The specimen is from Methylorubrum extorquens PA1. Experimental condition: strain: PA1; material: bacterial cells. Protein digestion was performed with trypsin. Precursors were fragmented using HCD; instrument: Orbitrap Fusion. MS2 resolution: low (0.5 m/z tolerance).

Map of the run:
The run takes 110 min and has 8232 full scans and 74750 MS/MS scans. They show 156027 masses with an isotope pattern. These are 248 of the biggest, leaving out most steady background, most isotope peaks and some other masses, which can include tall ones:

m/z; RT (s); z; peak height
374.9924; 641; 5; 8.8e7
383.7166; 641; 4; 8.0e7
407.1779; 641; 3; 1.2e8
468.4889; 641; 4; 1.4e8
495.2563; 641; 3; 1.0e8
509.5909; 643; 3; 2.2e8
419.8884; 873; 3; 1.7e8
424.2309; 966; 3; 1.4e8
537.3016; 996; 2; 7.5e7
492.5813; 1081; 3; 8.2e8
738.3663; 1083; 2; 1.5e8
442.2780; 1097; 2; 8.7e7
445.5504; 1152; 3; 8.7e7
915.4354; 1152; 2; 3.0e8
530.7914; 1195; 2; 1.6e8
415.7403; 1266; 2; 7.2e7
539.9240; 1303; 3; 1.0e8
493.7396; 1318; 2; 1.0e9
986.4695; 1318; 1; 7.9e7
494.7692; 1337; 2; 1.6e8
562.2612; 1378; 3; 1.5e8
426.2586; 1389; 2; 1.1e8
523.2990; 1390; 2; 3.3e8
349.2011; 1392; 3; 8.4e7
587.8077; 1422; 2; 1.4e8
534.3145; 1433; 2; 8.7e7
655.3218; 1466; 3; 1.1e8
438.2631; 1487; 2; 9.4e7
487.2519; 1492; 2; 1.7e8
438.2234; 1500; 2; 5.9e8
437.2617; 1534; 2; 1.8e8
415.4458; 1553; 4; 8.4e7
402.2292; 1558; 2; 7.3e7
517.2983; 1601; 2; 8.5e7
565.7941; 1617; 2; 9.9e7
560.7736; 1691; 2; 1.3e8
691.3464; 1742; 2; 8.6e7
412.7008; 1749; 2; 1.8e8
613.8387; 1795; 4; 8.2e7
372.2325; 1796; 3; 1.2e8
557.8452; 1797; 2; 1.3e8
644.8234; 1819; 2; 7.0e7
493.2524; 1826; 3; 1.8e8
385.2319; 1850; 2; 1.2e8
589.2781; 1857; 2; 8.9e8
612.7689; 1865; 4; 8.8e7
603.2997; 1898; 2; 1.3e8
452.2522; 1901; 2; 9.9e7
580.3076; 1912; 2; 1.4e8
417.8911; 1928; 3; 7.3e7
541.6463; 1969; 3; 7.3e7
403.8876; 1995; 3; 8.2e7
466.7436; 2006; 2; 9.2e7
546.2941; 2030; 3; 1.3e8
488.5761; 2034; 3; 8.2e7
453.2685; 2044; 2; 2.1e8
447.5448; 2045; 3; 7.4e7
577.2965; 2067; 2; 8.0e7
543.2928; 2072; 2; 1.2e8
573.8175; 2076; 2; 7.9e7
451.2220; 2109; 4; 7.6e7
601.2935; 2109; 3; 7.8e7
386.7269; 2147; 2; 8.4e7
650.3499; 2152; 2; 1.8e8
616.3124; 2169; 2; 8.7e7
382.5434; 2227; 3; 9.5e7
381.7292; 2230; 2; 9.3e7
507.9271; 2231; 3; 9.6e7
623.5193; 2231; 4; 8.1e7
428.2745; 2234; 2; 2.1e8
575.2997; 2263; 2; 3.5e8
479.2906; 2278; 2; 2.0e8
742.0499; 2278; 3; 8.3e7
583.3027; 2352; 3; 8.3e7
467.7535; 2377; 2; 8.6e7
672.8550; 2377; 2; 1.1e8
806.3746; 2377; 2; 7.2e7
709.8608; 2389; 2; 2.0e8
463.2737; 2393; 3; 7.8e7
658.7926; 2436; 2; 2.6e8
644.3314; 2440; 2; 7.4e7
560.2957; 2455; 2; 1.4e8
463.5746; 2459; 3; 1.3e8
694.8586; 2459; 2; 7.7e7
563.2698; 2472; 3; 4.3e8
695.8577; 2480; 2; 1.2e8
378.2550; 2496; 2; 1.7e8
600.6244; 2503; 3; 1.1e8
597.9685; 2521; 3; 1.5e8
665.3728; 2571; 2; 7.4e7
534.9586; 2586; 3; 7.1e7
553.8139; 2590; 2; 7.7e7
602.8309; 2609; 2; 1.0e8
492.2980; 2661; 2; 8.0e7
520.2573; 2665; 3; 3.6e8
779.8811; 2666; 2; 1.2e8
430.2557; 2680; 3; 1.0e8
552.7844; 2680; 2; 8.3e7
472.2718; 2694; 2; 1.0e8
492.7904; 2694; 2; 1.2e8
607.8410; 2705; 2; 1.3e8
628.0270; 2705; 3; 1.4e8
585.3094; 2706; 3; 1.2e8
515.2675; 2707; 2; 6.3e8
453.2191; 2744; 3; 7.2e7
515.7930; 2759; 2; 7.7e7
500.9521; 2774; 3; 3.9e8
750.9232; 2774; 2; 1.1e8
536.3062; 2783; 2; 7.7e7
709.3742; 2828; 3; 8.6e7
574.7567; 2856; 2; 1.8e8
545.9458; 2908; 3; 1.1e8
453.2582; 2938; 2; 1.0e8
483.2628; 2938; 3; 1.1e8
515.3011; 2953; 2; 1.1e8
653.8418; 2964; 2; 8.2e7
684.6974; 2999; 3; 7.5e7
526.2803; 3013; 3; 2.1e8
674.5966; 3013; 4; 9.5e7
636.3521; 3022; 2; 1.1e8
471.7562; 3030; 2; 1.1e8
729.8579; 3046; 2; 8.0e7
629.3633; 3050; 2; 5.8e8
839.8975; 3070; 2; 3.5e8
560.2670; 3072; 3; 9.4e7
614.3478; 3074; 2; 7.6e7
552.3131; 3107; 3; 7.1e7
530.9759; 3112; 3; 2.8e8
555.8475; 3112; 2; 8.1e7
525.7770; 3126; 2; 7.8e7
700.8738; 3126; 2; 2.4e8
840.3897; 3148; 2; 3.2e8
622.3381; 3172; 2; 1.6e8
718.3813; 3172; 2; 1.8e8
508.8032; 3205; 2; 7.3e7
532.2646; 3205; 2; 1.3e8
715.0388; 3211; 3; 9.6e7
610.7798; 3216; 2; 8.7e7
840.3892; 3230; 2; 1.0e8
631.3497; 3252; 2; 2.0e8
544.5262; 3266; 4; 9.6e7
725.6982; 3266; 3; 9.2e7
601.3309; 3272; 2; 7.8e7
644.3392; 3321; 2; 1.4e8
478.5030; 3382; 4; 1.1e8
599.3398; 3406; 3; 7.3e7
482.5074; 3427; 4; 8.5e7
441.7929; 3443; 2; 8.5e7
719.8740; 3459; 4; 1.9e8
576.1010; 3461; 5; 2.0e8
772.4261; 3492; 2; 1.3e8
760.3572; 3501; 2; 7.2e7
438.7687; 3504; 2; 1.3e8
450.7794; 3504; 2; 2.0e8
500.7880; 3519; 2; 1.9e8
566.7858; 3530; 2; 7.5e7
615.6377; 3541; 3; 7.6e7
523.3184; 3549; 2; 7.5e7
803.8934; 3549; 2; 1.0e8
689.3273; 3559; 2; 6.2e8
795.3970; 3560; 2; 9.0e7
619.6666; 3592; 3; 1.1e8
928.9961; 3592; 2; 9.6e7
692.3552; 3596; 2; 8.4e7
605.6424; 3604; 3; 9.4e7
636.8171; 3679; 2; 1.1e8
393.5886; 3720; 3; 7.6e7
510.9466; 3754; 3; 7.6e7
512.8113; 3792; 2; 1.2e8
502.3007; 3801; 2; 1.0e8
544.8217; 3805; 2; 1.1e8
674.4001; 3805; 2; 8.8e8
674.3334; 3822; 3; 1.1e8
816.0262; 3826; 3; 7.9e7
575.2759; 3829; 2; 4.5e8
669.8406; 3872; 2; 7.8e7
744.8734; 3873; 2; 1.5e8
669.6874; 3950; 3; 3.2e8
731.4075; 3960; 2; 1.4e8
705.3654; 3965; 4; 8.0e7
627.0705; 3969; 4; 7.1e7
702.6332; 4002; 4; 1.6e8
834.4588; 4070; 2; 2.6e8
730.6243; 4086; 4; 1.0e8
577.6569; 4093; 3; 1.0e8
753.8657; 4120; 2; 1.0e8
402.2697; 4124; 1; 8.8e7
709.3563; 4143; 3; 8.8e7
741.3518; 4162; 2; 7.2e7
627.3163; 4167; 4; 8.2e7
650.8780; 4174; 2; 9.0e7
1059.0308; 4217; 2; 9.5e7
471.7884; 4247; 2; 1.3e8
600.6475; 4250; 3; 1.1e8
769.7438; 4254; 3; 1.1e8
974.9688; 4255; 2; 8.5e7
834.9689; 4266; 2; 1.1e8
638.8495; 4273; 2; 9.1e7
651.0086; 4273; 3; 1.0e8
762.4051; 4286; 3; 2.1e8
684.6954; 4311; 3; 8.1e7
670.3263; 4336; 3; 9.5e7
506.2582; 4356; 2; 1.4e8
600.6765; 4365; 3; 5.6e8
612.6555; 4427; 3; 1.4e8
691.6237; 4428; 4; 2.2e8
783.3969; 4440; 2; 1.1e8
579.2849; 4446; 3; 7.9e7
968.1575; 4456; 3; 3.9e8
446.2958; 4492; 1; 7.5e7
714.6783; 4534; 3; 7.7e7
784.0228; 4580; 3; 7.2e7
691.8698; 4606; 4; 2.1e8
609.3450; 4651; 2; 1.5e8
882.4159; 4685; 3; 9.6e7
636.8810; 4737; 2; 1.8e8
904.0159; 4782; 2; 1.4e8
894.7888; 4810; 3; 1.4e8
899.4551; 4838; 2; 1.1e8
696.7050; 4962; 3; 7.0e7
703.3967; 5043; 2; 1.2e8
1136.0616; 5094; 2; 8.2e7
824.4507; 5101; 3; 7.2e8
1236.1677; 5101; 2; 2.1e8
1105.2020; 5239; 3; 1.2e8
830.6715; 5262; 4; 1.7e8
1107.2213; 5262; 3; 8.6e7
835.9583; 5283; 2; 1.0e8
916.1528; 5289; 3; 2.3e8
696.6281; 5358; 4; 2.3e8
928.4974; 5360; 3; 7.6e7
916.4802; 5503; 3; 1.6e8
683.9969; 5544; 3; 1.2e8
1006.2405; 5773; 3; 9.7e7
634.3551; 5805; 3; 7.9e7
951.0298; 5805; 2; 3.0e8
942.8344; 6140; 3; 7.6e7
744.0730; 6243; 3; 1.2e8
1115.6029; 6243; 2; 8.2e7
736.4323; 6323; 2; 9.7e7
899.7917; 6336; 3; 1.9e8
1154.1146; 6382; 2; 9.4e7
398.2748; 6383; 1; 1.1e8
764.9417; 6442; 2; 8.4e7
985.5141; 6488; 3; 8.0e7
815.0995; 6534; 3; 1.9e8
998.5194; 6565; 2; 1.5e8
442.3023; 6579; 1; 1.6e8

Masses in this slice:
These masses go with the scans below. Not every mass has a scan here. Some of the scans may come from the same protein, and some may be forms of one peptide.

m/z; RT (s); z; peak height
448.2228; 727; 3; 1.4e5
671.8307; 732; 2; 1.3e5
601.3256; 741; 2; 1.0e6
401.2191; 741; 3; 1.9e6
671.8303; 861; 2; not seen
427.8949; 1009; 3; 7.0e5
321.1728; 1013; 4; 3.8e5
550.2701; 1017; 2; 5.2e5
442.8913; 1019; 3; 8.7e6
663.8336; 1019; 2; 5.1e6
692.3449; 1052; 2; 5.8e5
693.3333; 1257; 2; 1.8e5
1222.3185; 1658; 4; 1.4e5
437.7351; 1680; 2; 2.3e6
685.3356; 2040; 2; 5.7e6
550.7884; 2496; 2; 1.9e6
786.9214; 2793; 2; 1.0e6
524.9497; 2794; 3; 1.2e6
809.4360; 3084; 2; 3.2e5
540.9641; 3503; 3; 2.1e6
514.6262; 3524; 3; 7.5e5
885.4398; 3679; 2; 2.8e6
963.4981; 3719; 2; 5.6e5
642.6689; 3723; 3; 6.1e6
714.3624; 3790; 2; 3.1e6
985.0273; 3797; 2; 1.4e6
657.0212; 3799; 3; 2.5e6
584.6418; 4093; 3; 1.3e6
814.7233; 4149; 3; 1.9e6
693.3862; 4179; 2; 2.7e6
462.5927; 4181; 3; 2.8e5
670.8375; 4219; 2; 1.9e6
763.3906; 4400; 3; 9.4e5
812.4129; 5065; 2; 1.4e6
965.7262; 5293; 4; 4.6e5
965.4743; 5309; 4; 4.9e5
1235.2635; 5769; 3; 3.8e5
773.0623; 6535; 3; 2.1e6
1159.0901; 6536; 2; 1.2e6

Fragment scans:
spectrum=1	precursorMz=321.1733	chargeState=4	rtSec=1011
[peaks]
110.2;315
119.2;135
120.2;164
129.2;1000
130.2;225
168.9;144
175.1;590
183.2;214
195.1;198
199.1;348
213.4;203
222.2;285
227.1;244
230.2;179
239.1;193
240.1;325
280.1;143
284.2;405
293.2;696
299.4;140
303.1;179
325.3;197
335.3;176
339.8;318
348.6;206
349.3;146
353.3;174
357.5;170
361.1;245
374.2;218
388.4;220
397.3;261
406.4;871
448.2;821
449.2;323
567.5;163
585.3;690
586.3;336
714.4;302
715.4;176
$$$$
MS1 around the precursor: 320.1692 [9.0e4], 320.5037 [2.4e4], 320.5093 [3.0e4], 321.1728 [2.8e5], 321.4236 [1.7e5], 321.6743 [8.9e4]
Peak assignments:
| m/z | ion |
|---|---|
| 175.1 | y_1 |
| 361.1 | y_2 |
| 448.2 | y_3 |
| 585.3 | y_4 |
| 293.2 | y_4++ |
| 714.4 | y_5 |
| 406.4 | y_6++ |
| 230.2 | b_2 |
| 349.3 | b_6++ |
| 397.3 | y_6-H2O++ |
| 110.2 | immonium H |
| 449.2 | y_3 iso1 |
| 586.3 | y_4 iso1 |
| 715.4 | y_5 iso1 |
First choice: TQKLPEHSWR (secure)
From: Putative methyltransferase (TK0001_6085, A0A2N9AZ92, Methylorubrum extorquens)

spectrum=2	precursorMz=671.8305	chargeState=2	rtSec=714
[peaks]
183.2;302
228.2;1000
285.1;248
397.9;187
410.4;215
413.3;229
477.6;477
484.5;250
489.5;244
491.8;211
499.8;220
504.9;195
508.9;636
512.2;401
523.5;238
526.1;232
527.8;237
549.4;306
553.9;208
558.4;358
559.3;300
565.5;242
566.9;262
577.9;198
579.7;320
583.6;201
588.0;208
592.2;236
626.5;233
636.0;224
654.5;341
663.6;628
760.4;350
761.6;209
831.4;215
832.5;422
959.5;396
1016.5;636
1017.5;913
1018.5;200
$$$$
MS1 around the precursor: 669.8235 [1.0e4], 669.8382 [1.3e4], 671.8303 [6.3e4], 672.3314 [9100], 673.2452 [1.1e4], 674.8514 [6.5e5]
Peak assignments:
| m/z | ion |
|---|---|
| 760.4 | y_8 |
| 831.4 | y_9 |
| 959.5 | y_11 |
| 1016.5 | y_12 |
| 508.9 | y_12++ |
| 558.4 | y_13++ |
| 228.2 | b_3 |
| 512.2 | b_7 |
| 499.8 | y_12-H2O++ |
| 413.3 | a_6 |
First choice: GAVVGGAAGSM[+15.9949]AGHGK (probable)
From: DUF6894 domain-containing protein (TK0001_5283, A0A2N9AX14, Methylorubrum extorquens)

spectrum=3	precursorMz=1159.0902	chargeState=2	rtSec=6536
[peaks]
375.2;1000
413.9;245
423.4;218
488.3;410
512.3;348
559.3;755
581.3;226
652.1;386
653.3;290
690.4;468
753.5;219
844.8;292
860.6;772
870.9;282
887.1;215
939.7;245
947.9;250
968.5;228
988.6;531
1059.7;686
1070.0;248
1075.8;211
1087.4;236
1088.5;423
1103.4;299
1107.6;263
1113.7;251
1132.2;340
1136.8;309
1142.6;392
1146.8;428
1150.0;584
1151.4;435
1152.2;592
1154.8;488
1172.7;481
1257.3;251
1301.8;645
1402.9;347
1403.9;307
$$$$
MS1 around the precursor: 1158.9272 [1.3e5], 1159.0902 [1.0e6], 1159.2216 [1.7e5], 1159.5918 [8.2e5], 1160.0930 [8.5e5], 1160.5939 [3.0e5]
Peak assignments:
| m/z | ion |
|---|---|
| 375.2 | y_3 |
| 488.3 | y_4 |
| 559.3 | y_5 |
| 690.4 | y_6 |
| 860.6 | y_8 |
| 988.6 | y_9 |
| 1059.7 | y_10 |
| 1172.7 | y_11 |
| 1301.8 | y_12 |
| 1402.9 | y_13 |
| 512.3 | b_5-H2O |
| 1150.0 | p-H2O++ |
| 1403.9 | y_13 iso1 |
First choice: EVETASANLTELAQGLMALAER (probable)
From: Methyl-accepting chemotaxis protein (KEC54_15885, A0A2N9AQD0, Methylorubrum extorquens)

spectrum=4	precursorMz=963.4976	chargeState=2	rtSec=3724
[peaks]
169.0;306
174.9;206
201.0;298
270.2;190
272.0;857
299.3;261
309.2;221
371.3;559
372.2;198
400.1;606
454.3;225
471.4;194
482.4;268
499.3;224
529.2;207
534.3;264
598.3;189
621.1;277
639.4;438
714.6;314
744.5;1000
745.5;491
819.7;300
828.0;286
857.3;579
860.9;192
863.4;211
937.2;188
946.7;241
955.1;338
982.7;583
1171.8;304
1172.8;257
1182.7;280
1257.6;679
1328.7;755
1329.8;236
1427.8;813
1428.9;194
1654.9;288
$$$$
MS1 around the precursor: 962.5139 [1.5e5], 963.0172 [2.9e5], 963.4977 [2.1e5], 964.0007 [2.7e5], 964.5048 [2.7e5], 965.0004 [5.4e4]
Peak assignments:
| m/z | ion |
|---|---|
| 174.9 | y_1 |
| 371.3 | y_3 |
| 534.3 | y_4 |
| 744.5 | y_6 |
| 982.7 | y_8 |
| 1257.6 | y_10 |
| 1328.7 | y_11 |
| 1427.8 | y_12 |
| 714.6 | y_12++ |
| 201.0 | b_2 |
| 400.1 | b_4 |
| 499.3 | b_5 |
| 598.3 | b_6 |
| 1182.7 | b_11 |
| 482.4 | b_5-NH3 |
| 471.4 | a_5 |
| 272.0 | b_3 or y_2 |
| 828.0 | y_14++ or b_15++ |
| 863.4 | y_7-H2O or y_15++ |
| 1654.9 | y_14 or b_15 |
| 745.5 | y_6 iso1 |
| 1329.8 | y_11 iso1 |
| 1428.9 | y_12 iso1 |
First choice: SLAQVVAC[+57.0215]DTHPLYVPR (secure)
From: Maleylacetoacetate isomerase (maiA, A0AAX3W8V9, Methylorubrum extorquens)

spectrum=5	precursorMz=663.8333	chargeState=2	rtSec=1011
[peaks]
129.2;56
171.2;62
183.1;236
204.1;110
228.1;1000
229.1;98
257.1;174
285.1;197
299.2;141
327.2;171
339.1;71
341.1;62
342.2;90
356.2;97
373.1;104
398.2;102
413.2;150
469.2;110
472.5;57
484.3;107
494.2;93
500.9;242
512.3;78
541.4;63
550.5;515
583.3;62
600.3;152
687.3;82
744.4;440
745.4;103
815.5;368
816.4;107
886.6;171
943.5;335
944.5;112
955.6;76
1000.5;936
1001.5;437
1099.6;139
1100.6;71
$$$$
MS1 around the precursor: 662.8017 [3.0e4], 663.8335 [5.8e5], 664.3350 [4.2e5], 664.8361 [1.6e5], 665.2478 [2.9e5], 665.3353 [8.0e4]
Compared with scan 2, this peptide measures about 15.99 Da lighter. Shared peaks include scan 2's b_3 and b_7. Moved by the same mass, divided by the ion's charge: that scan's y_8 to 744.4, y_9 to 815.5, y_11 to 943.5, y_12 to 1000.5, y_12++ to 500.9.
Peak assignments:
| m/z | ion |
|---|---|
| 204.1 | y_2 |
| 341.1 | y_3 |
| 398.2 | y_4 |
| 469.2 | y_5 |
| 600.3 | y_6 |
| 687.3 | y_7 |
| 744.4 | y_8 |
| 815.5 | y_9 |
| 886.6 | y_10 |
| 943.5 | y_11 |
| 472.5 | y_11++ |
| 1000.5 | y_12 |
| 500.9 | y_12++ |
| 1099.6 | y_13 |
| 550.5 | y_13++ |
| 228.1 | b_3 |
| 327.2 | b_4 |
| 512.3 | b_7 |
| 583.3 | b_8 |
| 541.4 | y_13-H2O++ |
| 494.2 | b_7-H2O |
| 299.2 | a_4 |
| 356.2 | a_5 |
| 413.2 | a_6 |
| 484.3 | a_7 |
| 745.4 | y_8 iso1 |
| 816.4 | y_9 iso1 |
| 944.5 | y_11 iso1 |
| 1001.5 | y_12 iso1 |
| 1100.6 | y_13 iso1 |
First choice: GAVVGGAAGSMAGHGK (secure)
From: DUF6894 domain-containing protein (TK0001_5283, A0A2N9AX14, Methylorubrum extorquens)

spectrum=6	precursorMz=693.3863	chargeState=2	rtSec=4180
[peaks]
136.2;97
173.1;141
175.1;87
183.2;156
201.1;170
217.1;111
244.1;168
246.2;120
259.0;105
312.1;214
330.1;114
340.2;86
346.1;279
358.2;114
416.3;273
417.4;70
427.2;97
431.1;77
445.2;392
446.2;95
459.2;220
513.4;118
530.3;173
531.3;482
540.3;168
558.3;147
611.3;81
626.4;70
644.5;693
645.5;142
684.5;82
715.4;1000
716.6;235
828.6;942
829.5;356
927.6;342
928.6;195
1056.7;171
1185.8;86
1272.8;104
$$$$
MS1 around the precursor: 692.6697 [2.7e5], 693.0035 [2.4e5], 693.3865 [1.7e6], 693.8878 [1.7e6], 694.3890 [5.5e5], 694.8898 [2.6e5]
Peak assignments:
| m/z | ion |
|---|---|
| 175.1 | y_1 |
| 246.2 | y_2 |
| 416.3 | y_4 |
| 531.3 | y_5 |
| 644.5 | y_6 |
| 715.4 | y_7 |
| 358.2 | y_7++ |
| 828.6 | y_8 |
| 927.6 | y_9 |
| 1056.7 | y_10 |
| 1185.8 | y_11 |
| 1272.8 | y_12 |
| 201.1 | b_2 |
| 330.1 | b_3 |
| 459.2 | b_4 |
| 558.3 | b_5 |
| 513.4 | y_5-H2O |
| 626.4 | y_6-H2O |
| 183.2 | b_2-H2O |
| 312.1 | b_3-H2O |
| 540.3 | b_5-H2O |
| 173.1 | a_2 |
| 431.1 | a_4 |
| 530.3 | a_5 |
| 684.5 | p-H2O++ |
| 417.4 | y_4 iso1 |
| 645.5 | y_6 iso1 |
| 716.6 | y_7 iso1 |
| 829.5 | y_8 iso1 |
| 928.6 | y_9 iso1 |
First choice: ISEEVLALDAVAR (secure)
From: Maleylacetoacetate isomerase (maiA, A0AAX3W8V9, Methylorubrum extorquens)

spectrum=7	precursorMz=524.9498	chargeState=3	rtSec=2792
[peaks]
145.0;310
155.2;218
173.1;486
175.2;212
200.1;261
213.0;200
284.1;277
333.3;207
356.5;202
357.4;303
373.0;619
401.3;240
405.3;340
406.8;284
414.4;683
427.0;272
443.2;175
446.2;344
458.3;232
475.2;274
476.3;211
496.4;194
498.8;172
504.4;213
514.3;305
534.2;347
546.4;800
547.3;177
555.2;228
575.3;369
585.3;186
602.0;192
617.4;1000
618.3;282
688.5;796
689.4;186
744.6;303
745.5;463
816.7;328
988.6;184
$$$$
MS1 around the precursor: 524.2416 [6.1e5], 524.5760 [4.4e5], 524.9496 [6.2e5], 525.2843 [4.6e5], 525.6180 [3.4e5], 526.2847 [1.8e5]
Peak assignments:
| m/z | ion |
|---|---|
| 175.2 | y_1 |
| 475.2 | y_4 |
| 546.4 | y_5 |
| 617.4 | y_6 |
| 688.5 | y_7 |
| 988.6 | y_10 |
| 173.1 | b_2 |
| 401.3 | b_4 |
| 585.3 | b_6 |
| 443.2 | b_9++ |
| 458.3 | y_4-NH3 |
| 155.2 | b_2-H2O |
| 284.1 | b_3-H2O |
| 496.4 | b_5-H2O |
| 145.0 | a_2 |
| 514.3 | b_5 or b_11++ |
| 547.3 | y_5 iso1 |
| 618.3 | y_6 iso1 |
| 689.4 | y_7 iso1 |
First choice: ATEVIATAQAAAQTAR (secure)
From: Methyl-accepting chemotaxis protein (KEC54_15885, A0A2N9AQD0, Methylorubrum extorquens)

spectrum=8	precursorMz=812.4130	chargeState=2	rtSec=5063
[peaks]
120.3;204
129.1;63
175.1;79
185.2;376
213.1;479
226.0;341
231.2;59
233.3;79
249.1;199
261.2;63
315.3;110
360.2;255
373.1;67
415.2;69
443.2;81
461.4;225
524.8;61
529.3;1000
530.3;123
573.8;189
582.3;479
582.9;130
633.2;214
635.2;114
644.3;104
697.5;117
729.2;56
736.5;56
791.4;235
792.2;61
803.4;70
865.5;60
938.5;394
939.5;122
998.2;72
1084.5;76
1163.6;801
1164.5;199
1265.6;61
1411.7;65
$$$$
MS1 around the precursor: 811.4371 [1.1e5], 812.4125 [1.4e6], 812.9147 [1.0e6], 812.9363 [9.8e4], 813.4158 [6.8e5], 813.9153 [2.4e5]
Peak assignments:
| m/z | ion |
|---|---|
| 175.1 | y_1 |
| 529.3 | y_4 |
| 644.3 | y_5 |
| 791.4 | y_6 |
| 938.5 | y_7 |
| 1163.6 | y_9 |
| 582.3 | y_9++ |
| 633.2 | y_10++ |
| 1411.7 | y_11 |
| 213.1 | b_2 |
| 360.2 | b_3 |
| 461.4 | b_4 |
| 415.2 | y_3-NH3 |
| 524.8 | y_8-H2O++ |
| 697.5 | y_11-H2O++ |
| 443.2 | b_4-H2O |
| 185.2 | a_2 |
| 803.4 | p-H2O++ |
| 120.3 | immonium F |
| 530.3 | y_4 iso1 |
| 792.2 | y_6 iso1 |
| 939.5 | y_7 iso1 |
| 1164.5 | y_9 iso1 |
First choice: VLFTPQFFDPQER (secure)
From: Putative methyltransferase (TK0001_6085, A0A2N9AZ92, Methylorubrum extorquens)

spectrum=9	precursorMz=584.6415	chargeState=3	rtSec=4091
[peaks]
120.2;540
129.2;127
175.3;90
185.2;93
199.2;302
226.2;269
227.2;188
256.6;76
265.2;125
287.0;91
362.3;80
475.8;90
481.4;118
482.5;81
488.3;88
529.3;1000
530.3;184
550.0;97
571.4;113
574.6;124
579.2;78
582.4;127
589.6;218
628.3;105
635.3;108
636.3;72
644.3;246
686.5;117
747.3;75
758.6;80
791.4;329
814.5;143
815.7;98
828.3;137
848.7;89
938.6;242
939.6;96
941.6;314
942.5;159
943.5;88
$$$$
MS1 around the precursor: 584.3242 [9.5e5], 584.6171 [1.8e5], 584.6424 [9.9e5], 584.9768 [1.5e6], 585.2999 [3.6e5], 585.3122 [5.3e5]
Relative to scan 8, the neutral mass is about 128.09 Da heavier. Recurring here: that scan's y_1, y_4, y_5, y_6, y_7 and y_9++. Shifted by that mass: scan 8's b_3 to 488.3 (b_4 here), b_4 to 589.6 (b_5 here).
Peak assignments:
| m/z | ion |
|---|---|
| 175.3 | y_1 |
| 529.3 | y_4 |
| 265.2 | y_4++ |
| 644.3 | y_5 |
| 791.4 | y_6 |
| 938.6 | y_7 |
| 582.4 | y_9++ |
| 488.3 | b_4 |
| 589.6 | b_5 |
| 686.5 | b_6 |
| 814.5 | b_7 |
| 481.4 | b_8++ |
| 571.4 | b_5-H2O |
| 120.2 | immonium F |
| 530.3 | y_4 iso1 |
| 939.6 | y_7 iso1 |
First choice: KVLFTPQFFDPQER (secure)
From: Putative methyltransferase (TK0001_6085, A0A2N9AZ92, Methylorubrum extorquens)

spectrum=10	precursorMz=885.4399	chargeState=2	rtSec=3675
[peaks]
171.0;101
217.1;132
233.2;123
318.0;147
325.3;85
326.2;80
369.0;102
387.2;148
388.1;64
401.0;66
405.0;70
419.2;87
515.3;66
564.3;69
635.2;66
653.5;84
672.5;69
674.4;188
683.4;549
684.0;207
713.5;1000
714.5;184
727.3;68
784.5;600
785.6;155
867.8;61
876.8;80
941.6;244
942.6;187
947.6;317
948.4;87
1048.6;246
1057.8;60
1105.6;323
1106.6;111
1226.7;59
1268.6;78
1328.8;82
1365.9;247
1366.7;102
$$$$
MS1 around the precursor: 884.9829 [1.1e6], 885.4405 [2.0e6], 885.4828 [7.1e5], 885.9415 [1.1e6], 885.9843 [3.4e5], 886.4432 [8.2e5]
Peak assignments:
| m/z | ion |
|---|---|
| 515.3 | y_5 |
| 713.5 | y_7 |
| 784.5 | y_8 |
| 947.6 | y_9 |
| 1048.6 | y_10 |
| 1105.6 | y_11 |
| 1268.6 | y_12 |
| 635.2 | y_12++ |
| 1365.9 | y_13 |
| 683.4 | y_13++ |
| 727.3 | y_14++ |
| 217.1 | b_2 |
| 318.0 | b_3 |
| 405.0 | b_4 |
| 674.4 | y_13-H2O++ |
| 387.2 | b_4-H2O |
| 876.8 | p-H2O++ |
| 714.5 | y_7 iso1 |
| 785.6 | y_8 iso1 |
| 948.4 | y_9 iso1 |
| 1106.6 | y_11 iso1 |
| 1366.7 | y_13 iso1 |
First choice: TDTSPYGTYAPTGLVAR (secure)
From: Putative methyltransferase (TK0001_6085, A0A2N9AZ92, Methylorubrum extorquens)

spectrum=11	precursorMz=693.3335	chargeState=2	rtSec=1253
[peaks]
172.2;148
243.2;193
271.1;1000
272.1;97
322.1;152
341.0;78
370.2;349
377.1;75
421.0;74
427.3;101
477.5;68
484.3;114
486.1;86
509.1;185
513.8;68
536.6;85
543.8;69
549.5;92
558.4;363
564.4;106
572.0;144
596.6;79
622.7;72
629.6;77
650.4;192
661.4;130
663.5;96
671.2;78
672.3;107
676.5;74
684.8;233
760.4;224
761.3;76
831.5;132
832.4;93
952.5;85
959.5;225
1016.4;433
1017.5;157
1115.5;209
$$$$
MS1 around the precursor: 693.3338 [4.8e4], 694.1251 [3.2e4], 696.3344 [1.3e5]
Against scan 2, the neutral mass is about 43.01 Da heavier. Shared peaks include scan 2's y_8, y_9, y_11, y_12, y_12++ and y_13++. Moved by the same mass: that scan's b_3 to 271.1.
Peak assignments:
| m/z | ion |
|---|---|
| 760.4 | y_8 |
| 831.5 | y_9 |
| 959.5 | y_11 |
| 1016.4 | y_12 |
| 509.1 | y_12++ |
| 1115.5 | y_13 |
| 558.4 | y_13++ |
| 172.2 | b_2 |
| 271.1 | b_3 |
| 370.2 | b_4 |
| 427.3 | b_5 |
| 484.3 | b_6 |
| 549.5 | y_13-H2O++ |
| 243.2 | a_3 |
| 761.3 | y_8 iso1 |
| 1017.5 | y_12 iso1 |
First choice: [+43.0058]-GAVVGGAAGSM[+15.9949]AGHGK (probable)
From: DUF6894 domain-containing protein (TK0001_5283, A0A2N9AX14, Methylorubrum extorquens)

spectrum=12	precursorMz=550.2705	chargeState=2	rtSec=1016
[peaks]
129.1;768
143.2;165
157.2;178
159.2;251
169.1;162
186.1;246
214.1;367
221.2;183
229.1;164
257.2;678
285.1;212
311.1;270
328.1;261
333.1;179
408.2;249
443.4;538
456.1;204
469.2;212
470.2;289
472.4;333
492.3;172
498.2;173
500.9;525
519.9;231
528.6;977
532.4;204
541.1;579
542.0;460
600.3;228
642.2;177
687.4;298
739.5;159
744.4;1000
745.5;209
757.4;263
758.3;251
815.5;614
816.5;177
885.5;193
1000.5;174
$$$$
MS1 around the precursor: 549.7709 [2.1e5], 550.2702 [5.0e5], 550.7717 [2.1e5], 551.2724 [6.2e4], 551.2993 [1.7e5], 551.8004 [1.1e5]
Against scan 5, this peptide measures about 227.13 Da lighter. The peaks in common include scan 5's y_5, y_6, y_7, y_8, y_9, y_11++, y_12 and y_12++. Shifted by that mass: that scan's b_7 to 285.1 (b_4 here).
Peak assignments:
| m/z | ion |
|---|---|
| 469.2 | y_5 |
| 600.3 | y_6 |
| 687.4 | y_7 |
| 744.4 | y_8 |
| 815.5 | y_9 |
| 408.2 | y_9++ |
| 472.4 | y_11++ |
| 1000.5 | y_12 |
| 500.9 | y_12++ |
| 157.2 | b_2 |
| 214.1 | b_3 |
| 285.1 | b_4 |
| 129.1 | a_2 |
| 257.2 | a_4 |
| 186.1 | a_3 or y_2-H2O |
| 541.1 | p-H2O++ |
| 745.5 | y_8 iso1 |
| 816.5 | y_9 iso1 |
First choice: VGGAAGSMAGHGK (secure)
From: DUF6894 domain-containing protein (TK0001_5283, A0A2N9AX14, Methylorubrum extorquens)

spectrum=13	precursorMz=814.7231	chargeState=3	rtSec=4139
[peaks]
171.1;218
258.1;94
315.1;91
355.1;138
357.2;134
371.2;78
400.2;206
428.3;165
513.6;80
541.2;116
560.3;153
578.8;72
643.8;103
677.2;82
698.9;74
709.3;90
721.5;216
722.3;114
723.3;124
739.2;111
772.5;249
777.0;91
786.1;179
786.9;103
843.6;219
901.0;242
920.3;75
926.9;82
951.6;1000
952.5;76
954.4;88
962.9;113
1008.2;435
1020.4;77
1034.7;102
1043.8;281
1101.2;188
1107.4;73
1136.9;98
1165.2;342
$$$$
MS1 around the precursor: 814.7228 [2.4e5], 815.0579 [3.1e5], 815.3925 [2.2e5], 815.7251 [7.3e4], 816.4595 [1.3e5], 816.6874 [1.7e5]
Peak assignments:
| m/z | ion |
|---|---|
| 560.3 | y_4 |
| 772.5 | y_6 |
| 578.8 | y_9++ |
| 721.5 | y_12++ |
| 786.1 | y_13++ |
| 843.6 | y_14++ |
| 901.0 | y_15++ |
| 951.6 | y_16++ |
| 1008.2 | y_17++ |
| 1043.8 | y_18++ |
| 1101.2 | y_19++ |
| 1136.9 | y_20++ |
| 1165.2 | y_21++ |
| 171.1 | b_2 |
| 357.2 | b_4 |
| 428.3 | b_5 |
| 541.2 | b_6 |
| 1034.7 | y_18-H2O++ |
| 400.2 | a_5 |
| 643.8 | b_13++ or y_10++ |
| 777.0 | y_13-H2O++ or y_21+++ |
First choice: IGADALTDDEGVELRDPDQAWR (secure)
From: a variant or close relative of DUF6894 domain-containing protein (TK0001_5283, A0A2N9AX14, Methylorubrum extorquens)

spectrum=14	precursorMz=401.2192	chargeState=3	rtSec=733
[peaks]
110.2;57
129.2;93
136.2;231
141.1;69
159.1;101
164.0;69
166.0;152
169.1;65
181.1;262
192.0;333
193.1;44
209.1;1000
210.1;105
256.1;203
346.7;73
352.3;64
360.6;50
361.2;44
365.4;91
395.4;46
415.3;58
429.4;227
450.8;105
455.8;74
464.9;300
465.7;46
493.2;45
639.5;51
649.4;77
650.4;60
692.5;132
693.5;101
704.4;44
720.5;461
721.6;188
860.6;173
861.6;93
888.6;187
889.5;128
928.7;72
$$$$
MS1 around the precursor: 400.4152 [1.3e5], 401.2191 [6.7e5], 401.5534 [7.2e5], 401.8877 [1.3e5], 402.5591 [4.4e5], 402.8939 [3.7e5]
Peak assignments:
| m/z | ion |
|---|---|
| 209.1 | b_2 |
| 352.3 | b_6++ |
| 429.4 | b_8++ |
| 928.7 | b_9 |
| 464.9 | b_9++ |
| 159.1 | y_2-H2O |
| 256.1 | y_3-H2O |
| 455.8 | b_9-H2O++ |
| 181.1 | a_2 |
| 395.4 | p-H2O+++ |
| 110.2 | immonium H |
First choice: AHPLRQPGAPAS (probable)
From: Maleylacetoacetate isomerase (maiA, A0AAX3W8V9, Methylorubrum extorquens)

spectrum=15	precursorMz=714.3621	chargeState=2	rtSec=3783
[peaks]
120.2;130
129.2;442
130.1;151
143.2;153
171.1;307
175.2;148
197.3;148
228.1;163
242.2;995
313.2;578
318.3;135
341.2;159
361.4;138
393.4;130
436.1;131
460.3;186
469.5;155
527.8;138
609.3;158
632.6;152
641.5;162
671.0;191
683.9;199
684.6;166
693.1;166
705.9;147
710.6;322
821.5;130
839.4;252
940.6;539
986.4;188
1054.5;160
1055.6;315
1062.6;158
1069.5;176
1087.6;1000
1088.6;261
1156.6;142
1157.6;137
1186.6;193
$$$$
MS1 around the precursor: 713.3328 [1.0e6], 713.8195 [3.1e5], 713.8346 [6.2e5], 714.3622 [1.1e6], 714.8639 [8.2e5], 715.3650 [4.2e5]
Peak assignments:
| m/z | ion |
|---|---|
| 175.2 | y_1 |
| 393.4 | y_3 |
| 609.3 | y_5 |
| 710.6 | y_6 |
| 839.4 | y_7 |
| 940.6 | y_8 |
| 1087.6 | y_9 |
| 1186.6 | y_10 |
| 171.1 | b_2 |
| 242.2 | b_3 |
| 341.2 | b_4 |
| 1069.5 | y_9-H2O |
| 143.2 | a_2 |
| 313.2 | a_4 |
| 460.3 | a_5 |
| 120.2 | immonium F |
First choice: LGAVFTETSEAFR (secure)
From: Methyl-accepting chemotaxis protein (KEC54_15885, A0A2N9AQD0, Methylorubrum extorquens)

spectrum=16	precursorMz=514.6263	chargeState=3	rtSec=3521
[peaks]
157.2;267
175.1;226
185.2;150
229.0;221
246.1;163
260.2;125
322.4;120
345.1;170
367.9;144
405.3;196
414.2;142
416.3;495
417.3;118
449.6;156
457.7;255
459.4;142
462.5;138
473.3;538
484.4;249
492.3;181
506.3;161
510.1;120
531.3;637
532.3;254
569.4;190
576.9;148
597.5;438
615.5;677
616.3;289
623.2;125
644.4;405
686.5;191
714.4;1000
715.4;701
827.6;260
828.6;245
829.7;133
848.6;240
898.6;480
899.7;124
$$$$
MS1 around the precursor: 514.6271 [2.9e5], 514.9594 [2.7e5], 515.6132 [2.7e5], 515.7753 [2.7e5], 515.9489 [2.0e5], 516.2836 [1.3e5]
Compared with scan 6, this peptide measures about 156.10 Da heavier. Shared peaks include that scan's y_1, y_2, y_4, y_5 and y_6. Shifted by that mass: that scan's b_4 to 615.5 (b_5 here), b_5 to 714.4 (b_6 here).
Peak assignments:
| m/z | ion |
|---|---|
| 175.1 | y_1 |
| 246.1 | y_2 |
| 345.1 | y_3 |
| 416.3 | y_4 |
| 531.3 | y_5 |
| 644.4 | y_6 |
| 615.5 | b_5 |
| 714.4 | b_6 |
| 827.6 | b_7 |
| 414.2 | b_7++ |
| 898.6 | b_8 |
| 506.3 | b_9++ |
| 157.2 | y_1-H2O |
| 405.3 | b_7-H2O++ |
| 417.3 | y_4 iso1 |
| 532.3 | y_5 iso1 |
| 616.3 | b_5 iso1 |
| 899.7 | b_8 iso1 |
First choice: RISEEVLALDAVAR (secure)
From: Maleylacetoacetate isomerase (maiA, A0AAX3W8V9, Methylorubrum extorquens)

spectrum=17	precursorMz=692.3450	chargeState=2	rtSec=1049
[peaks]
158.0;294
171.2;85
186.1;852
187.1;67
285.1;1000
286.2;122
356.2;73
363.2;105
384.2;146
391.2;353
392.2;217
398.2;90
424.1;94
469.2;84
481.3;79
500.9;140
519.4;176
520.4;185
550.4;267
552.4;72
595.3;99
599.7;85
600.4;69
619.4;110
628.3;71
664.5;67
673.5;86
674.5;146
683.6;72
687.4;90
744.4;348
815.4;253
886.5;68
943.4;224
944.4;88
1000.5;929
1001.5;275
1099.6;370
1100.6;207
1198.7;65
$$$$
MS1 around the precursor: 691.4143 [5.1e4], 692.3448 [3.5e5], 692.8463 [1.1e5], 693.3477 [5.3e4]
Against scan 5, the neutral mass is about 57.02 Da heavier. The peaks in common include scan 5's y_8, y_9, y_10, y_11, y_12, y_12++, y_13 and y_13++. Shifted by that mass: that scan's b_3 to 285.1, b_4 to 384.2.
Peak assignments:
| m/z | ion |
|---|---|
| 398.2 | y_4 |
| 469.2 | y_5 |
| 600.4 | y_6 |
| 687.4 | y_7 |
| 744.4 | y_8 |
| 815.4 | y_9 |
| 886.5 | y_10 |
| 943.4 | y_11 |
| 1000.5 | y_12 |
| 500.9 | y_12++ |
| 1099.6 | y_13 |
| 550.4 | y_13++ |
| 1198.7 | y_14 |
| 599.7 | y_14++ |
| 186.1 | b_2 |
| 285.1 | b_3 |
| 384.2 | b_4 |
| 619.4 | b_15++ |
| 481.3 | b_6-NH3 |
| 158.0 | a_2 |
| 356.2 | a_4 |
| 683.6 | p-H2O++ |
| 944.4 | y_11 iso1 |
| 1001.5 | y_12 iso1 |
| 1100.6 | y_13 iso1 |
First choice: [+57.0215]-GAVVGGAAGSMAGHGK (favoured)
From: DUF6894 domain-containing protein (TK0001_5283, A0A2N9AX14, Methylorubrum extorquens), if the peptide is right

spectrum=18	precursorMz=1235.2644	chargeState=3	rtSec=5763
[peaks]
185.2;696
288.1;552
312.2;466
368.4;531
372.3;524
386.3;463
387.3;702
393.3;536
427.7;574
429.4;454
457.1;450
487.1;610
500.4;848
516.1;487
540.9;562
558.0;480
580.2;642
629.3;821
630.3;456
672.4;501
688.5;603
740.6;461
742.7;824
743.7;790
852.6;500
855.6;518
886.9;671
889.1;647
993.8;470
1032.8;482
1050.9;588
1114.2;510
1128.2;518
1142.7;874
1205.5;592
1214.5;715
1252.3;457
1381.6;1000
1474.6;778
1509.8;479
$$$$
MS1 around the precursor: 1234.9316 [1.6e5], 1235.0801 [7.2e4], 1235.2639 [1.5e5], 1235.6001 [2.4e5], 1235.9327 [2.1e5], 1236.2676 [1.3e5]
Peak assignments: none made
First choice: none found

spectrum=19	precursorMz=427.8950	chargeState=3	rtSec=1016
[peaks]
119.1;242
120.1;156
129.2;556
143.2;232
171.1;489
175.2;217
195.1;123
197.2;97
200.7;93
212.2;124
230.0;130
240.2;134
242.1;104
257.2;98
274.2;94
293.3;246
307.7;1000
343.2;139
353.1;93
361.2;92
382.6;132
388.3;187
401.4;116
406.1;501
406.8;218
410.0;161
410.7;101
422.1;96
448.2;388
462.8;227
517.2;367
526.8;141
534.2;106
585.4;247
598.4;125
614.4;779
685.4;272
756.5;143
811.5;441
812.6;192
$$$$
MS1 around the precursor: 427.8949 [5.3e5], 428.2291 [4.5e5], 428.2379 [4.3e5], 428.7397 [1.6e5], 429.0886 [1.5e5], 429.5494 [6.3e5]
The same neutral mass as scan 1, at another charge and at about the same time. Shared peaks include that scan's b_2, y_1, y_2, y_3, y_4, y_4++ and y_6++.
Peak assignments:
| m/z | ion |
|---|---|
| 175.2 | y_1 |
| 361.2 | y_2 |
| 448.2 | y_3 |
| 585.4 | y_4 |
| 293.3 | y_4++ |
| 811.5 | y_6 |
| 406.1 | y_6++ |
| 462.8 | y_7++ |
| 526.8 | y_8++ |
| 230.0 | b_2 |
| 343.2 | y_2-H2O |
| 212.2 | b_2-H2O |
| 422.1 | p-H2O+++ |
| 812.6 | y_6 iso1 |
First choice: TQKLPEHSWR (secure)
From: Putative methyltransferase (TK0001_6085, A0A2N9AZ92, Methylorubrum extorquens)

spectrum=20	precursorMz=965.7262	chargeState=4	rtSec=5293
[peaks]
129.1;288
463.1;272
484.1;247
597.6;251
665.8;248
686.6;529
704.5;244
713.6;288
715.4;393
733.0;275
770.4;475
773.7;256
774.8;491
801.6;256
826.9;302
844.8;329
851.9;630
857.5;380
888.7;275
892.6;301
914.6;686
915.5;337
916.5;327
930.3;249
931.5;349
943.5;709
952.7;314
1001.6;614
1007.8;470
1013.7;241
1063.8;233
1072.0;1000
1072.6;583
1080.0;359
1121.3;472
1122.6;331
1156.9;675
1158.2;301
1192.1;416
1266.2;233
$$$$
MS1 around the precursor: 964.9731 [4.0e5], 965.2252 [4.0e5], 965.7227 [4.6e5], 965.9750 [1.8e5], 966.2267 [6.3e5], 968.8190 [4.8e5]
Peak assignments:
| m/z | ion |
|---|---|
| 892.6 | y_17++ |
| 1007.8 | y_19++ |
| 1072.0 | y_20++ |
| 1121.3 | y_21++ |
| 1156.9 | y_22++ |
| 1192.1 | y_23++ |
| 686.6 | b_7 |
| 1072.6 | b_11 |
| 597.6 | b_6-H2O |
| 914.6 | b_18-H2O++ |
First choice: ASAQEQAASVEEQFAAVQETAATVDEITHSGAQISKR selected as M+1 (probable)
From: Methyl-accepting chemotaxis protein (KEC54_15885, A0A2N9AQD0, Methylorubrum extorquens)

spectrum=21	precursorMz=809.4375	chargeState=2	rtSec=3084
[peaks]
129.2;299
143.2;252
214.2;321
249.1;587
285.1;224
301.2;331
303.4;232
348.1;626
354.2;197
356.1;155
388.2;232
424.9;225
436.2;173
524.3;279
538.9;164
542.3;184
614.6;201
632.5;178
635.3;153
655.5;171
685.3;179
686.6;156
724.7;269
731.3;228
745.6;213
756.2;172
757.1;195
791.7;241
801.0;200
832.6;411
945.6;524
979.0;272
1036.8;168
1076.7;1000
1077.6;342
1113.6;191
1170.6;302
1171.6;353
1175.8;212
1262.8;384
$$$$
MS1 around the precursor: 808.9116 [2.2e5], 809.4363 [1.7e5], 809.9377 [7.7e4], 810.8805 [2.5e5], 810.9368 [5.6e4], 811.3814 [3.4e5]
Peak assignments:
| m/z | ion |
|---|---|
| 303.4 | y_2 |
| 832.6 | y_7 |
| 945.6 | y_8 |
| 1076.7 | y_9 |
| 538.9 | y_9++ |
| 1175.8 | y_10 |
| 1262.8 | y_11 |
| 724.7 | y_13++ |
| 542.3 | b_6 |
| 524.3 | b_6-H2O |
| 655.5 | b_7-H2O |
| 143.2 | a_2 |
| 1077.6 | y_9 iso1 |
First choice: GINASVMLTEEAVKR (secure)
From: Methyl-accepting chemotaxis protein (KEC54_15885, A0A2N9AQD0, Methylorubrum extorquens)

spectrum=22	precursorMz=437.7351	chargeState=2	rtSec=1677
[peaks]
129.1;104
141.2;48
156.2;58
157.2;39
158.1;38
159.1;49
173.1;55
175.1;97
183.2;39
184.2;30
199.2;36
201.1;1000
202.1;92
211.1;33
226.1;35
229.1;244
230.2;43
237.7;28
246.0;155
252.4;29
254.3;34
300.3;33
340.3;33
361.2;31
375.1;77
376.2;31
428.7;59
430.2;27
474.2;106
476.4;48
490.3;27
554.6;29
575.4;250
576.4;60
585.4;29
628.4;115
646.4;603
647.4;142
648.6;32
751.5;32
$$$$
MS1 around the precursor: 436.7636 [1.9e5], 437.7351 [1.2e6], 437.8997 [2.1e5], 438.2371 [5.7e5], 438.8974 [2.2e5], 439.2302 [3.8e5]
Peak assignments:
| m/z | ion |
|---|---|
| 175.1 | y_1 |
| 246.0 | y_2 |
| 375.1 | y_3 |
| 474.2 | y_4 |
| 237.7 | y_4++ |
| 575.4 | y_5 |
| 646.4 | y_6 |
| 229.1 | b_2 |
| 628.4 | y_6-H2O |
| 211.1 | b_2-H2O |
| 201.1 | a_2 |
| 428.7 | p-H2O++ |
| 576.4 | y_5 iso1 |
| 647.4 | y_6 iso1 |
First choice: DIATVEAR (secure)
From: Methyl-accepting chemotaxis protein (KEC54_15885, A0A2N9AQD0, Methylorubrum extorquens)

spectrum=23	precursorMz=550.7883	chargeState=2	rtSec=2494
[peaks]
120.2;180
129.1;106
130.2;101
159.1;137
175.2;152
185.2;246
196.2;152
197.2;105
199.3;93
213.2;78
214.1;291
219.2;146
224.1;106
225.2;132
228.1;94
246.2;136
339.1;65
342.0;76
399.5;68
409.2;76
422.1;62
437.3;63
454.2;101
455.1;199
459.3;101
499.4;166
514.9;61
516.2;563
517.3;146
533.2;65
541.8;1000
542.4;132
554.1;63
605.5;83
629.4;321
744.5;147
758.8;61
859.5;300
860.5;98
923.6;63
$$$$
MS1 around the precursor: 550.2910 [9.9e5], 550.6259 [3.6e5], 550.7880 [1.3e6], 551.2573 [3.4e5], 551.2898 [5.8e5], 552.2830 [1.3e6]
Peak assignments:
| m/z | ion |
|---|---|
| 175.2 | y_1 |
| 246.2 | y_2 |
| 459.3 | y_4 |
| 516.2 | y_5 |
| 629.4 | y_6 |
| 744.5 | y_7 |
| 859.5 | y_8 |
| 228.1 | y_2-H2O |
| 224.1 | b_2-H2O |
| 225.2 | b_2-NH3 |
| 339.1 | b_3-H2O |
| 454.2 | b_4-H2O |
| 455.1 | b_4-NH3 |
| 214.1 | a_2 |
| 541.8 | p-H2O++ |
| 517.3 | y_5 iso1 |
| 860.5 | y_8 iso1 |
First choice: QLDDLGNVAR (secure)
From: Methyl-accepting chemotaxis protein (KEC54_15885, A0A2N9AQD0, Methylorubrum extorquens)

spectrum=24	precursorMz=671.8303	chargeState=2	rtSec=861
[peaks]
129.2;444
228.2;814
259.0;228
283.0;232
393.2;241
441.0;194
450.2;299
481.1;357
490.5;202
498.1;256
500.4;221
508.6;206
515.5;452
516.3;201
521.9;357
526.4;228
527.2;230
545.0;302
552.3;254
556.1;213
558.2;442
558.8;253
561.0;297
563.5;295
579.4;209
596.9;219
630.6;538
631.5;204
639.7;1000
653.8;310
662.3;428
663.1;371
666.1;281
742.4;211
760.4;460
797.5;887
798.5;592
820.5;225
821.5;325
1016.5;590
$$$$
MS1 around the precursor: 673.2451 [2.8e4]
Same precursor as scan 2, but 2 min later. The peaks in common include that scan's b_3, y_8 and y_12.
Peak assignments:
| m/z | ion |
|---|---|
| 760.4 | y_8 |
| 1016.5 | y_12 |
| 129.2 | b_2 |
| 228.2 | b_3 |
| 742.4 | y_8-H2O |
First choice: GAVVGGAAGSM[+15.9949]AGHGK (probable)
From: DUF6894 domain-containing protein (TK0001_5283, A0A2N9AX14, Methylorubrum extorquens)

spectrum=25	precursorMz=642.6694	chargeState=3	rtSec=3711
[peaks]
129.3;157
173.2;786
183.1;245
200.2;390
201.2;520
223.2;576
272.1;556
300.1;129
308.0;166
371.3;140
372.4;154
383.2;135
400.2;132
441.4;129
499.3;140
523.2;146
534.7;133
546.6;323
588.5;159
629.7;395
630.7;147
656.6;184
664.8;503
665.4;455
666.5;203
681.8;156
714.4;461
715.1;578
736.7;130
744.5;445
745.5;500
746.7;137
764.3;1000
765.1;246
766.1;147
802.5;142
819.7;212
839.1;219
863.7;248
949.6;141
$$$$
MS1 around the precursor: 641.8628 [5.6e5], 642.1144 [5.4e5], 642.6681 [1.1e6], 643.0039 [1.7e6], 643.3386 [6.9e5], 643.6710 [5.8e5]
The same neutral mass as scan 4, in a different charge state and at about the same time. Shared peaks include scan 4's b_2, b_4, b_5, y_3, y_6 and y_12++.
Peak assignments:
| m/z | ion |
|---|---|
| 371.3 | y_3 |
| 744.5 | y_6 |
| 441.4 | y_7++ |
| 629.7 | y_10++ |
| 664.8 | y_11++ |
| 714.4 | y_12++ |
| 764.3 | y_13++ |
| 863.7 | y_15++ |
| 201.2 | b_2 |
| 400.2 | b_4 |
| 499.3 | b_5 |
| 523.2 | b_10++ |
| 183.1 | b_2-H2O |
| 383.2 | b_4-NH3 |
| 173.2 | a_2 |
| 272.1 | y_2 or b_3 |
First choice: SLAQVVAC[+57.0215]DTHPLYVPR (secure)
From: Maleylacetoacetate isomerase (maiA, A0AAX3W8V9, Methylorubrum extorquens)

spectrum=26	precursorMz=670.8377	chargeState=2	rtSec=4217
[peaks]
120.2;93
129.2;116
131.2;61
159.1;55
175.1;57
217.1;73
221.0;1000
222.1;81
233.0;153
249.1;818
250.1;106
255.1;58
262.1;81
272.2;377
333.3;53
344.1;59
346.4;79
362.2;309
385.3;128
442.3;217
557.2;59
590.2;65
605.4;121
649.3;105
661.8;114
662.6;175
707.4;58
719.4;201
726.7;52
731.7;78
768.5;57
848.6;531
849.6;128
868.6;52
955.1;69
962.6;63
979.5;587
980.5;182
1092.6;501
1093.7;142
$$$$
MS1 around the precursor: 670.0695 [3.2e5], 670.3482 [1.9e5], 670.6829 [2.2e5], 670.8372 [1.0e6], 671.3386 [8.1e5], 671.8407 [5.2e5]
Peak assignments:
| m/z | ion |
|---|---|
| 175.1 | y_1 |
| 272.2 | y_2 |
| 385.3 | y_3 |
| 442.3 | y_4 |
| 605.4 | y_5 |
| 719.4 | y_6 |
| 848.6 | y_7 |
| 979.5 | y_8 |
| 1092.6 | y_9 |
| 249.1 | b_2 |
| 362.2 | b_3 |
| 255.1 | y_2-NH3 |
| 962.6 | y_8-NH3 |
| 344.1 | b_3-H2O |
| 221.0 | a_2 |
| 661.8 | p-H2O++ |
| 120.2 | immonium F |
| 849.6 | y_7 iso1 |
| 980.5 | y_8 iso1 |
| 1093.7 | y_9 iso1 |
First choice: TFLMENYGLPR (secure)
From: Maleylacetoacetate isomerase (maiA, A0AAX3W8V9, Methylorubrum extorquens)

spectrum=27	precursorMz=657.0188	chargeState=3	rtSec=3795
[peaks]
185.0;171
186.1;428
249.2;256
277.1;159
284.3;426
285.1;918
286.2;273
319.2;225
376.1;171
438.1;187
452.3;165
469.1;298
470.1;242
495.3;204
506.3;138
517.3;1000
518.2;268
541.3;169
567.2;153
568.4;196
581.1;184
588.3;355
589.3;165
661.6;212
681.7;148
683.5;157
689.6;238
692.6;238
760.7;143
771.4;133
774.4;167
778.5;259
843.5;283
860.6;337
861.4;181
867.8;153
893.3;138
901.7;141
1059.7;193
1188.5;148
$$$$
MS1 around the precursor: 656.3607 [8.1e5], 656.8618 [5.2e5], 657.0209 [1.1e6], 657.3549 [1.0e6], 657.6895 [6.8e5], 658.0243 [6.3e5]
Peak assignments:
| m/z | ion |
|---|---|
| 319.2 | y_3 |
| 517.3 | y_5 |
| 588.3 | y_6 |
| 1059.7 | y_11 |
| 186.1 | b_2 |
| 285.1 | b_3 |
| 568.4 | b_6 |
| 692.6 | y_14-H2O++ |
| 452.3 | b_5-NH3 |
| 860.6 | y_9 or b_18-H2O++ |
| 518.2 | y_5 iso1 |
| 589.3 | y_6 iso1 |
First choice: NAVIAVLTQAQGNTAPTSGR (secure)
From: Methyl-accepting chemotaxis protein (KEC54_15885, A0A2N9AQD0, Methylorubrum extorquens)

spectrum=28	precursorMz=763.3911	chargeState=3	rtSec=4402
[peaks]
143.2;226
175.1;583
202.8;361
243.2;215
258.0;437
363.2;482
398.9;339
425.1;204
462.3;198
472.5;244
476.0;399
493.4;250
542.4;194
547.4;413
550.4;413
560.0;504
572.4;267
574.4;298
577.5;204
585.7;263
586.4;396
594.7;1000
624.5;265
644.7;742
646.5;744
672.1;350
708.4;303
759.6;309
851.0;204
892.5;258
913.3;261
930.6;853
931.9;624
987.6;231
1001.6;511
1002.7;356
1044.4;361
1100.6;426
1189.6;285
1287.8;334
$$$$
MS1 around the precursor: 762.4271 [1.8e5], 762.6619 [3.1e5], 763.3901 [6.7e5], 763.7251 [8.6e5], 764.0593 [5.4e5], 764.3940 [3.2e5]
Peak assignments:
| m/z | ion |
|---|---|
| 363.2 | y_3 |
| 547.4 | y_5 |
| 646.5 | y_6 |
| 759.6 | y_7 |
| 930.6 | y_9 |
| 1001.6 | y_10 |
| 586.4 | y_12++ |
| 594.7 | b_11++ |
| 1287.8 | b_12 |
| 644.7 | b_12++ |
| 708.4 | b_14++ |
| 577.5 | y_12-H2O++ |
| 175.1 | a_2 |
| 1002.7 | y_10 iso1 |
First choice: AMDSIREQGEAVAGNIVALSEK (secure)
From: Methyl-accepting chemotaxis protein (KEC54_15885, A0A2N9AQD0, Methylorubrum extorquens)

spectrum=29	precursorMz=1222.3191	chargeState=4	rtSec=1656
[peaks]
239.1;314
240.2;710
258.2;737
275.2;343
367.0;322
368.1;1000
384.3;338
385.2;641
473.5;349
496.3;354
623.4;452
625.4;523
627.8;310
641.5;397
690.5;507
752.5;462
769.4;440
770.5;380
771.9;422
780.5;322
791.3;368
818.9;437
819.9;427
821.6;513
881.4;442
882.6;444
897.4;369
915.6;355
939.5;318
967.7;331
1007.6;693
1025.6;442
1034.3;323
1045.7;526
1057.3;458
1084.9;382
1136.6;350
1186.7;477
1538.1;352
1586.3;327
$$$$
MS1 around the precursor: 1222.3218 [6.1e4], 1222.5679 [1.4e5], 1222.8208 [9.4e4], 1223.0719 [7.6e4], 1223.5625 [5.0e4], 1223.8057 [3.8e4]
Peak assignments: none made
First choice: unidentified

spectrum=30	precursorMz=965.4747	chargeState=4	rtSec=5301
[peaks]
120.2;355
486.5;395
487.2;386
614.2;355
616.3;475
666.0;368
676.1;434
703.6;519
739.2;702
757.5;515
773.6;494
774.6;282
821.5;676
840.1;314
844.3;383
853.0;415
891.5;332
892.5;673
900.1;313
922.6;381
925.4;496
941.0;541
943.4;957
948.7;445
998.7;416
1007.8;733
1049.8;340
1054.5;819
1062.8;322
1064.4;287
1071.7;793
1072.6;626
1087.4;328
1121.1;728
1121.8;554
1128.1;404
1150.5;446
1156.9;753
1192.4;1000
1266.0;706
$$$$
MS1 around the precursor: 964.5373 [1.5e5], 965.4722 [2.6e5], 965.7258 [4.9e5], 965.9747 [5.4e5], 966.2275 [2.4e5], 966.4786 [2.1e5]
Peak assignments:
| m/z | ion |
|---|---|
| 1007.8 | y_19++ |
| 1071.7 | y_20++ |
| 1121.1 | y_21++ |
| 1156.9 | y_22++ |
| 1192.4 | y_23++ |
| 1266.0 | y_24++ |
| 487.2 | b_5 |
| 757.5 | b_8 |
| 844.3 | b_9 or y_24+++ |
| 943.4 | y_18++ or b_10 |
| 120.2 | immonium F |
First choice: ASAQEQAASVEEQFAAVQETAATVDEITHSGAQISKR (probable)
From: Methyl-accepting chemotaxis protein (KEC54_15885, A0A2N9AQD0, Methylorubrum extorquens)

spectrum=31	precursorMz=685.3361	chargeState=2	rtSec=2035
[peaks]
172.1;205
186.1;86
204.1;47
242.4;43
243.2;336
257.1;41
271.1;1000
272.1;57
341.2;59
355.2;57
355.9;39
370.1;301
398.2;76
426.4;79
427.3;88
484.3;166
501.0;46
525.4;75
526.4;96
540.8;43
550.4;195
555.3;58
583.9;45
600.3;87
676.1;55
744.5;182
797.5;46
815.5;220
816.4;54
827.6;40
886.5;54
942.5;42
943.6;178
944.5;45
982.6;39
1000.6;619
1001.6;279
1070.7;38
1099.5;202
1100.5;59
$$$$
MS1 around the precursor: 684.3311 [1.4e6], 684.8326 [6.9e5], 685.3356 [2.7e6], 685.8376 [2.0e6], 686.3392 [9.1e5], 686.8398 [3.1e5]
Compared with scan 11, the neutral mass is about 15.99 Da lighter. Shared peaks include that scan's b_2, b_3, b_4, b_5 and b_6. Shifted by that mass, divided by the ion's charge: scan 11's y_8 to 744.5, y_9 to 815.5, y_11 to 943.6, y_12 to 1000.6, y_12++ to 501.0.
Peak assignments:
| m/z | ion |
|---|---|
| 204.1 | y_2 |
| 341.2 | y_3 |
| 398.2 | y_4 |
| 600.3 | y_6 |
| 744.5 | y_8 |
| 815.5 | y_9 |
| 886.5 | y_10 |
| 943.6 | y_11 |
| 1000.6 | y_12 |
| 501.0 | y_12++ |
| 1099.5 | y_13 |
| 550.4 | y_13++ |
| 172.1 | b_2 |
| 271.1 | b_3 |
| 370.1 | b_4 |
| 427.3 | b_5 |
| 484.3 | b_6 |
| 555.3 | b_7 |
| 186.1 | y_2-H2O |
| 797.5 | y_9-H2O |
| 982.6 | y_12-H2O |
| 243.2 | a_3 |
| 816.4 | y_9 iso1 |
| 1001.6 | y_12 iso1 |
| 1100.5 | y_13 iso1 |
First choice: [+43.0058]-GAVVGGAAGSMAGHGK (probable)
From: DUF6894 domain-containing protein (TK0001_5283, A0A2N9AX14, Methylorubrum extorquens)

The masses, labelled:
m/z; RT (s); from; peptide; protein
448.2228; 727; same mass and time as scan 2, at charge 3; GAVVGGAAGSM[+15.9949]AGHGK; DUF6894 domain-containing protein (A0A2N9AX14)
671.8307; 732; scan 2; GAVVGGAAGSM[+15.9949]AGHGK; DUF6894 domain-containing protein (A0A2N9AX14)
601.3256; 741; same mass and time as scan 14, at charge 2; AHPLRQPGAPAS; maiA
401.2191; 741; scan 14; AHPLRQPGAPAS; maiA
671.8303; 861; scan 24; GAVVGGAAGSM[+15.9949]AGHGK; DUF6894 domain-containing protein (A0A2N9AX14)
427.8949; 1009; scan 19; TQKLPEHSWR; Putative methyltransferase (A0A2N9AZ92)
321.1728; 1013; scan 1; TQKLPEHSWR; Putative methyltransferase (A0A2N9AZ92)
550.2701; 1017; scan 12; VGGAAGSMAGHGK; DUF6894 domain-containing protein (A0A2N9AX14)
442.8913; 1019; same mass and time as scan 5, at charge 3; GAVVGGAAGSMAGHGK; DUF6894 domain-containing protein (A0A2N9AX14)
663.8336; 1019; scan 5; GAVVGGAAGSMAGHGK; DUF6894 domain-containing protein (A0A2N9AX14)
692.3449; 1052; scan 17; [+57.0215]-GAVVGGAAGSMAGHGK (uncertain); DUF6894 domain-containing protein (A0A2N9AX14), if the peptide is right
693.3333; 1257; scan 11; [+43.0058]-GAVVGGAAGSM[+15.9949]AGHGK; DUF6894 domain-containing protein (A0A2N9AX14)
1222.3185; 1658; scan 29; unlabelled; -
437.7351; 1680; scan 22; DIATVEAR; Methyl-accepting chemotaxis protein (A0A2N9AQD0)
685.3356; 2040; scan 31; [+43.0058]-GAVVGGAAGSMAGHGK; DUF6894 domain-containing protein (A0A2N9AX14)
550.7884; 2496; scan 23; QLDDLGNVAR; Methyl-accepting chemotaxis protein (A0A2N9AQD0)
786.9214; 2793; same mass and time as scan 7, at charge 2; ATEVIATAQAAAQTAR; Methyl-accepting chemotaxis protein (A0A2N9AQD0)
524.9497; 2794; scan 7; ATEVIATAQAAAQTAR; Methyl-accepting chemotaxis protein (A0A2N9AQD0)
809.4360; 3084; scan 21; GINASVMLTEEAVKR; Methyl-accepting chemotaxis protein (A0A2N9AQD0)
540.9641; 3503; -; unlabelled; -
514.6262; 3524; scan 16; RISEEVLALDAVAR; maiA
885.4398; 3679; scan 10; TDTSPYGTYAPTGLVAR; Putative methyltransferase (A0A2N9AZ92)
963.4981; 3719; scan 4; SLAQVVAC[+57.0215]DTHPLYVPR; maiA
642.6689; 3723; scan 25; SLAQVVAC[+57.0215]DTHPLYVPR; maiA
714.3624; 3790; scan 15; LGAVFTETSEAFR; Methyl-accepting chemotaxis protein (A0A2N9AQD0)
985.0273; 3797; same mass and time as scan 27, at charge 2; NAVIAVLTQAQGNTAPTSGR; Methyl-accepting chemotaxis protein (A0A2N9AQD0)
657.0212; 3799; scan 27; NAVIAVLTQAQGNTAPTSGR; Methyl-accepting chemotaxis protein (A0A2N9AQD0)
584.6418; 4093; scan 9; KVLFTPQFFDPQER; Putative methyltransferase (A0A2N9AZ92)
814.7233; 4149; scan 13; IGADALTDDEGVELRDPDQAWR; a variant or close relative of DUF6894 domain-containing protein (A0A2N9AX14)
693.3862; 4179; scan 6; ISEEVLALDAVAR; maiA
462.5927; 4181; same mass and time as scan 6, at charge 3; ISEEVLALDAVAR; maiA
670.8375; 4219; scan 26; TFLMENYGLPR; maiA
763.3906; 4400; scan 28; AMDSIREQGEAVAGNIVALSEK; Methyl-accepting chemotaxis protein (A0A2N9AQD0)
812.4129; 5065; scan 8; VLFTPQFFDPQER; Putative methyltransferase (A0A2N9AZ92)
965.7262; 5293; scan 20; ASAQEQAASVEEQFAAVQETAATVDEITHSGAQISKR selected as M+1; Methyl-accepting chemotaxis protein (A0A2N9AQD0)
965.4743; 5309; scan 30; ASAQEQAASVEEQFAAVQETAATVDEITHSGAQISKR; Methyl-accepting chemotaxis protein (A0A2N9AQD0)
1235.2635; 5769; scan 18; unlabelled; -
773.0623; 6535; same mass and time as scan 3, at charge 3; EVETASANLTELAQGLMALAER; Methyl-accepting chemotaxis protein (A0A2N9AQD0)
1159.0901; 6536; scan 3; EVETASANLTELAQGLMALAER; Methyl-accepting chemotaxis protein (A0A2N9AQD0)

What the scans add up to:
- Scans 1, 8, 9, 10 and 19: 4 peptides of Putative methyltransferase (TK0001_6085, A0A2N9AZ92, Methylorubrum extorquens). These scans cover residues 47-63, 68-77 and 119-132 of its 326 residues.
- Scans 2, 5, 11, 12, 13, 24 and 31: 3 peptides of DUF6894 domain-containing protein (TK0001_5283, A0A2N9AX14, Methylorubrum extorquens) or of its close relatives. Scan 17 may belong here too.
- Scans 3, 7, 15, 20, 21, 22, 23, 27, 28 and 30: 9 peptides of Methyl-accepting chemotaxis protein (KEC54_15885, A0A2N9AQD0, Methylorubrum extorquens). These scans cover residues 72-81, 89-108, 153-165, 182-189, 323-375, 387-408, 478-492 and 558-579 of its 582 residues.
- Scans 4, 6, 14, 16, 25 and 26: 5 peptides of Maleylacetoacetate isomerase (maiA, A0AAX3W8V9, Methylorubrum extorquens). These scans cover residues 95-111, 114-124 and 190-215 of its 215 residues.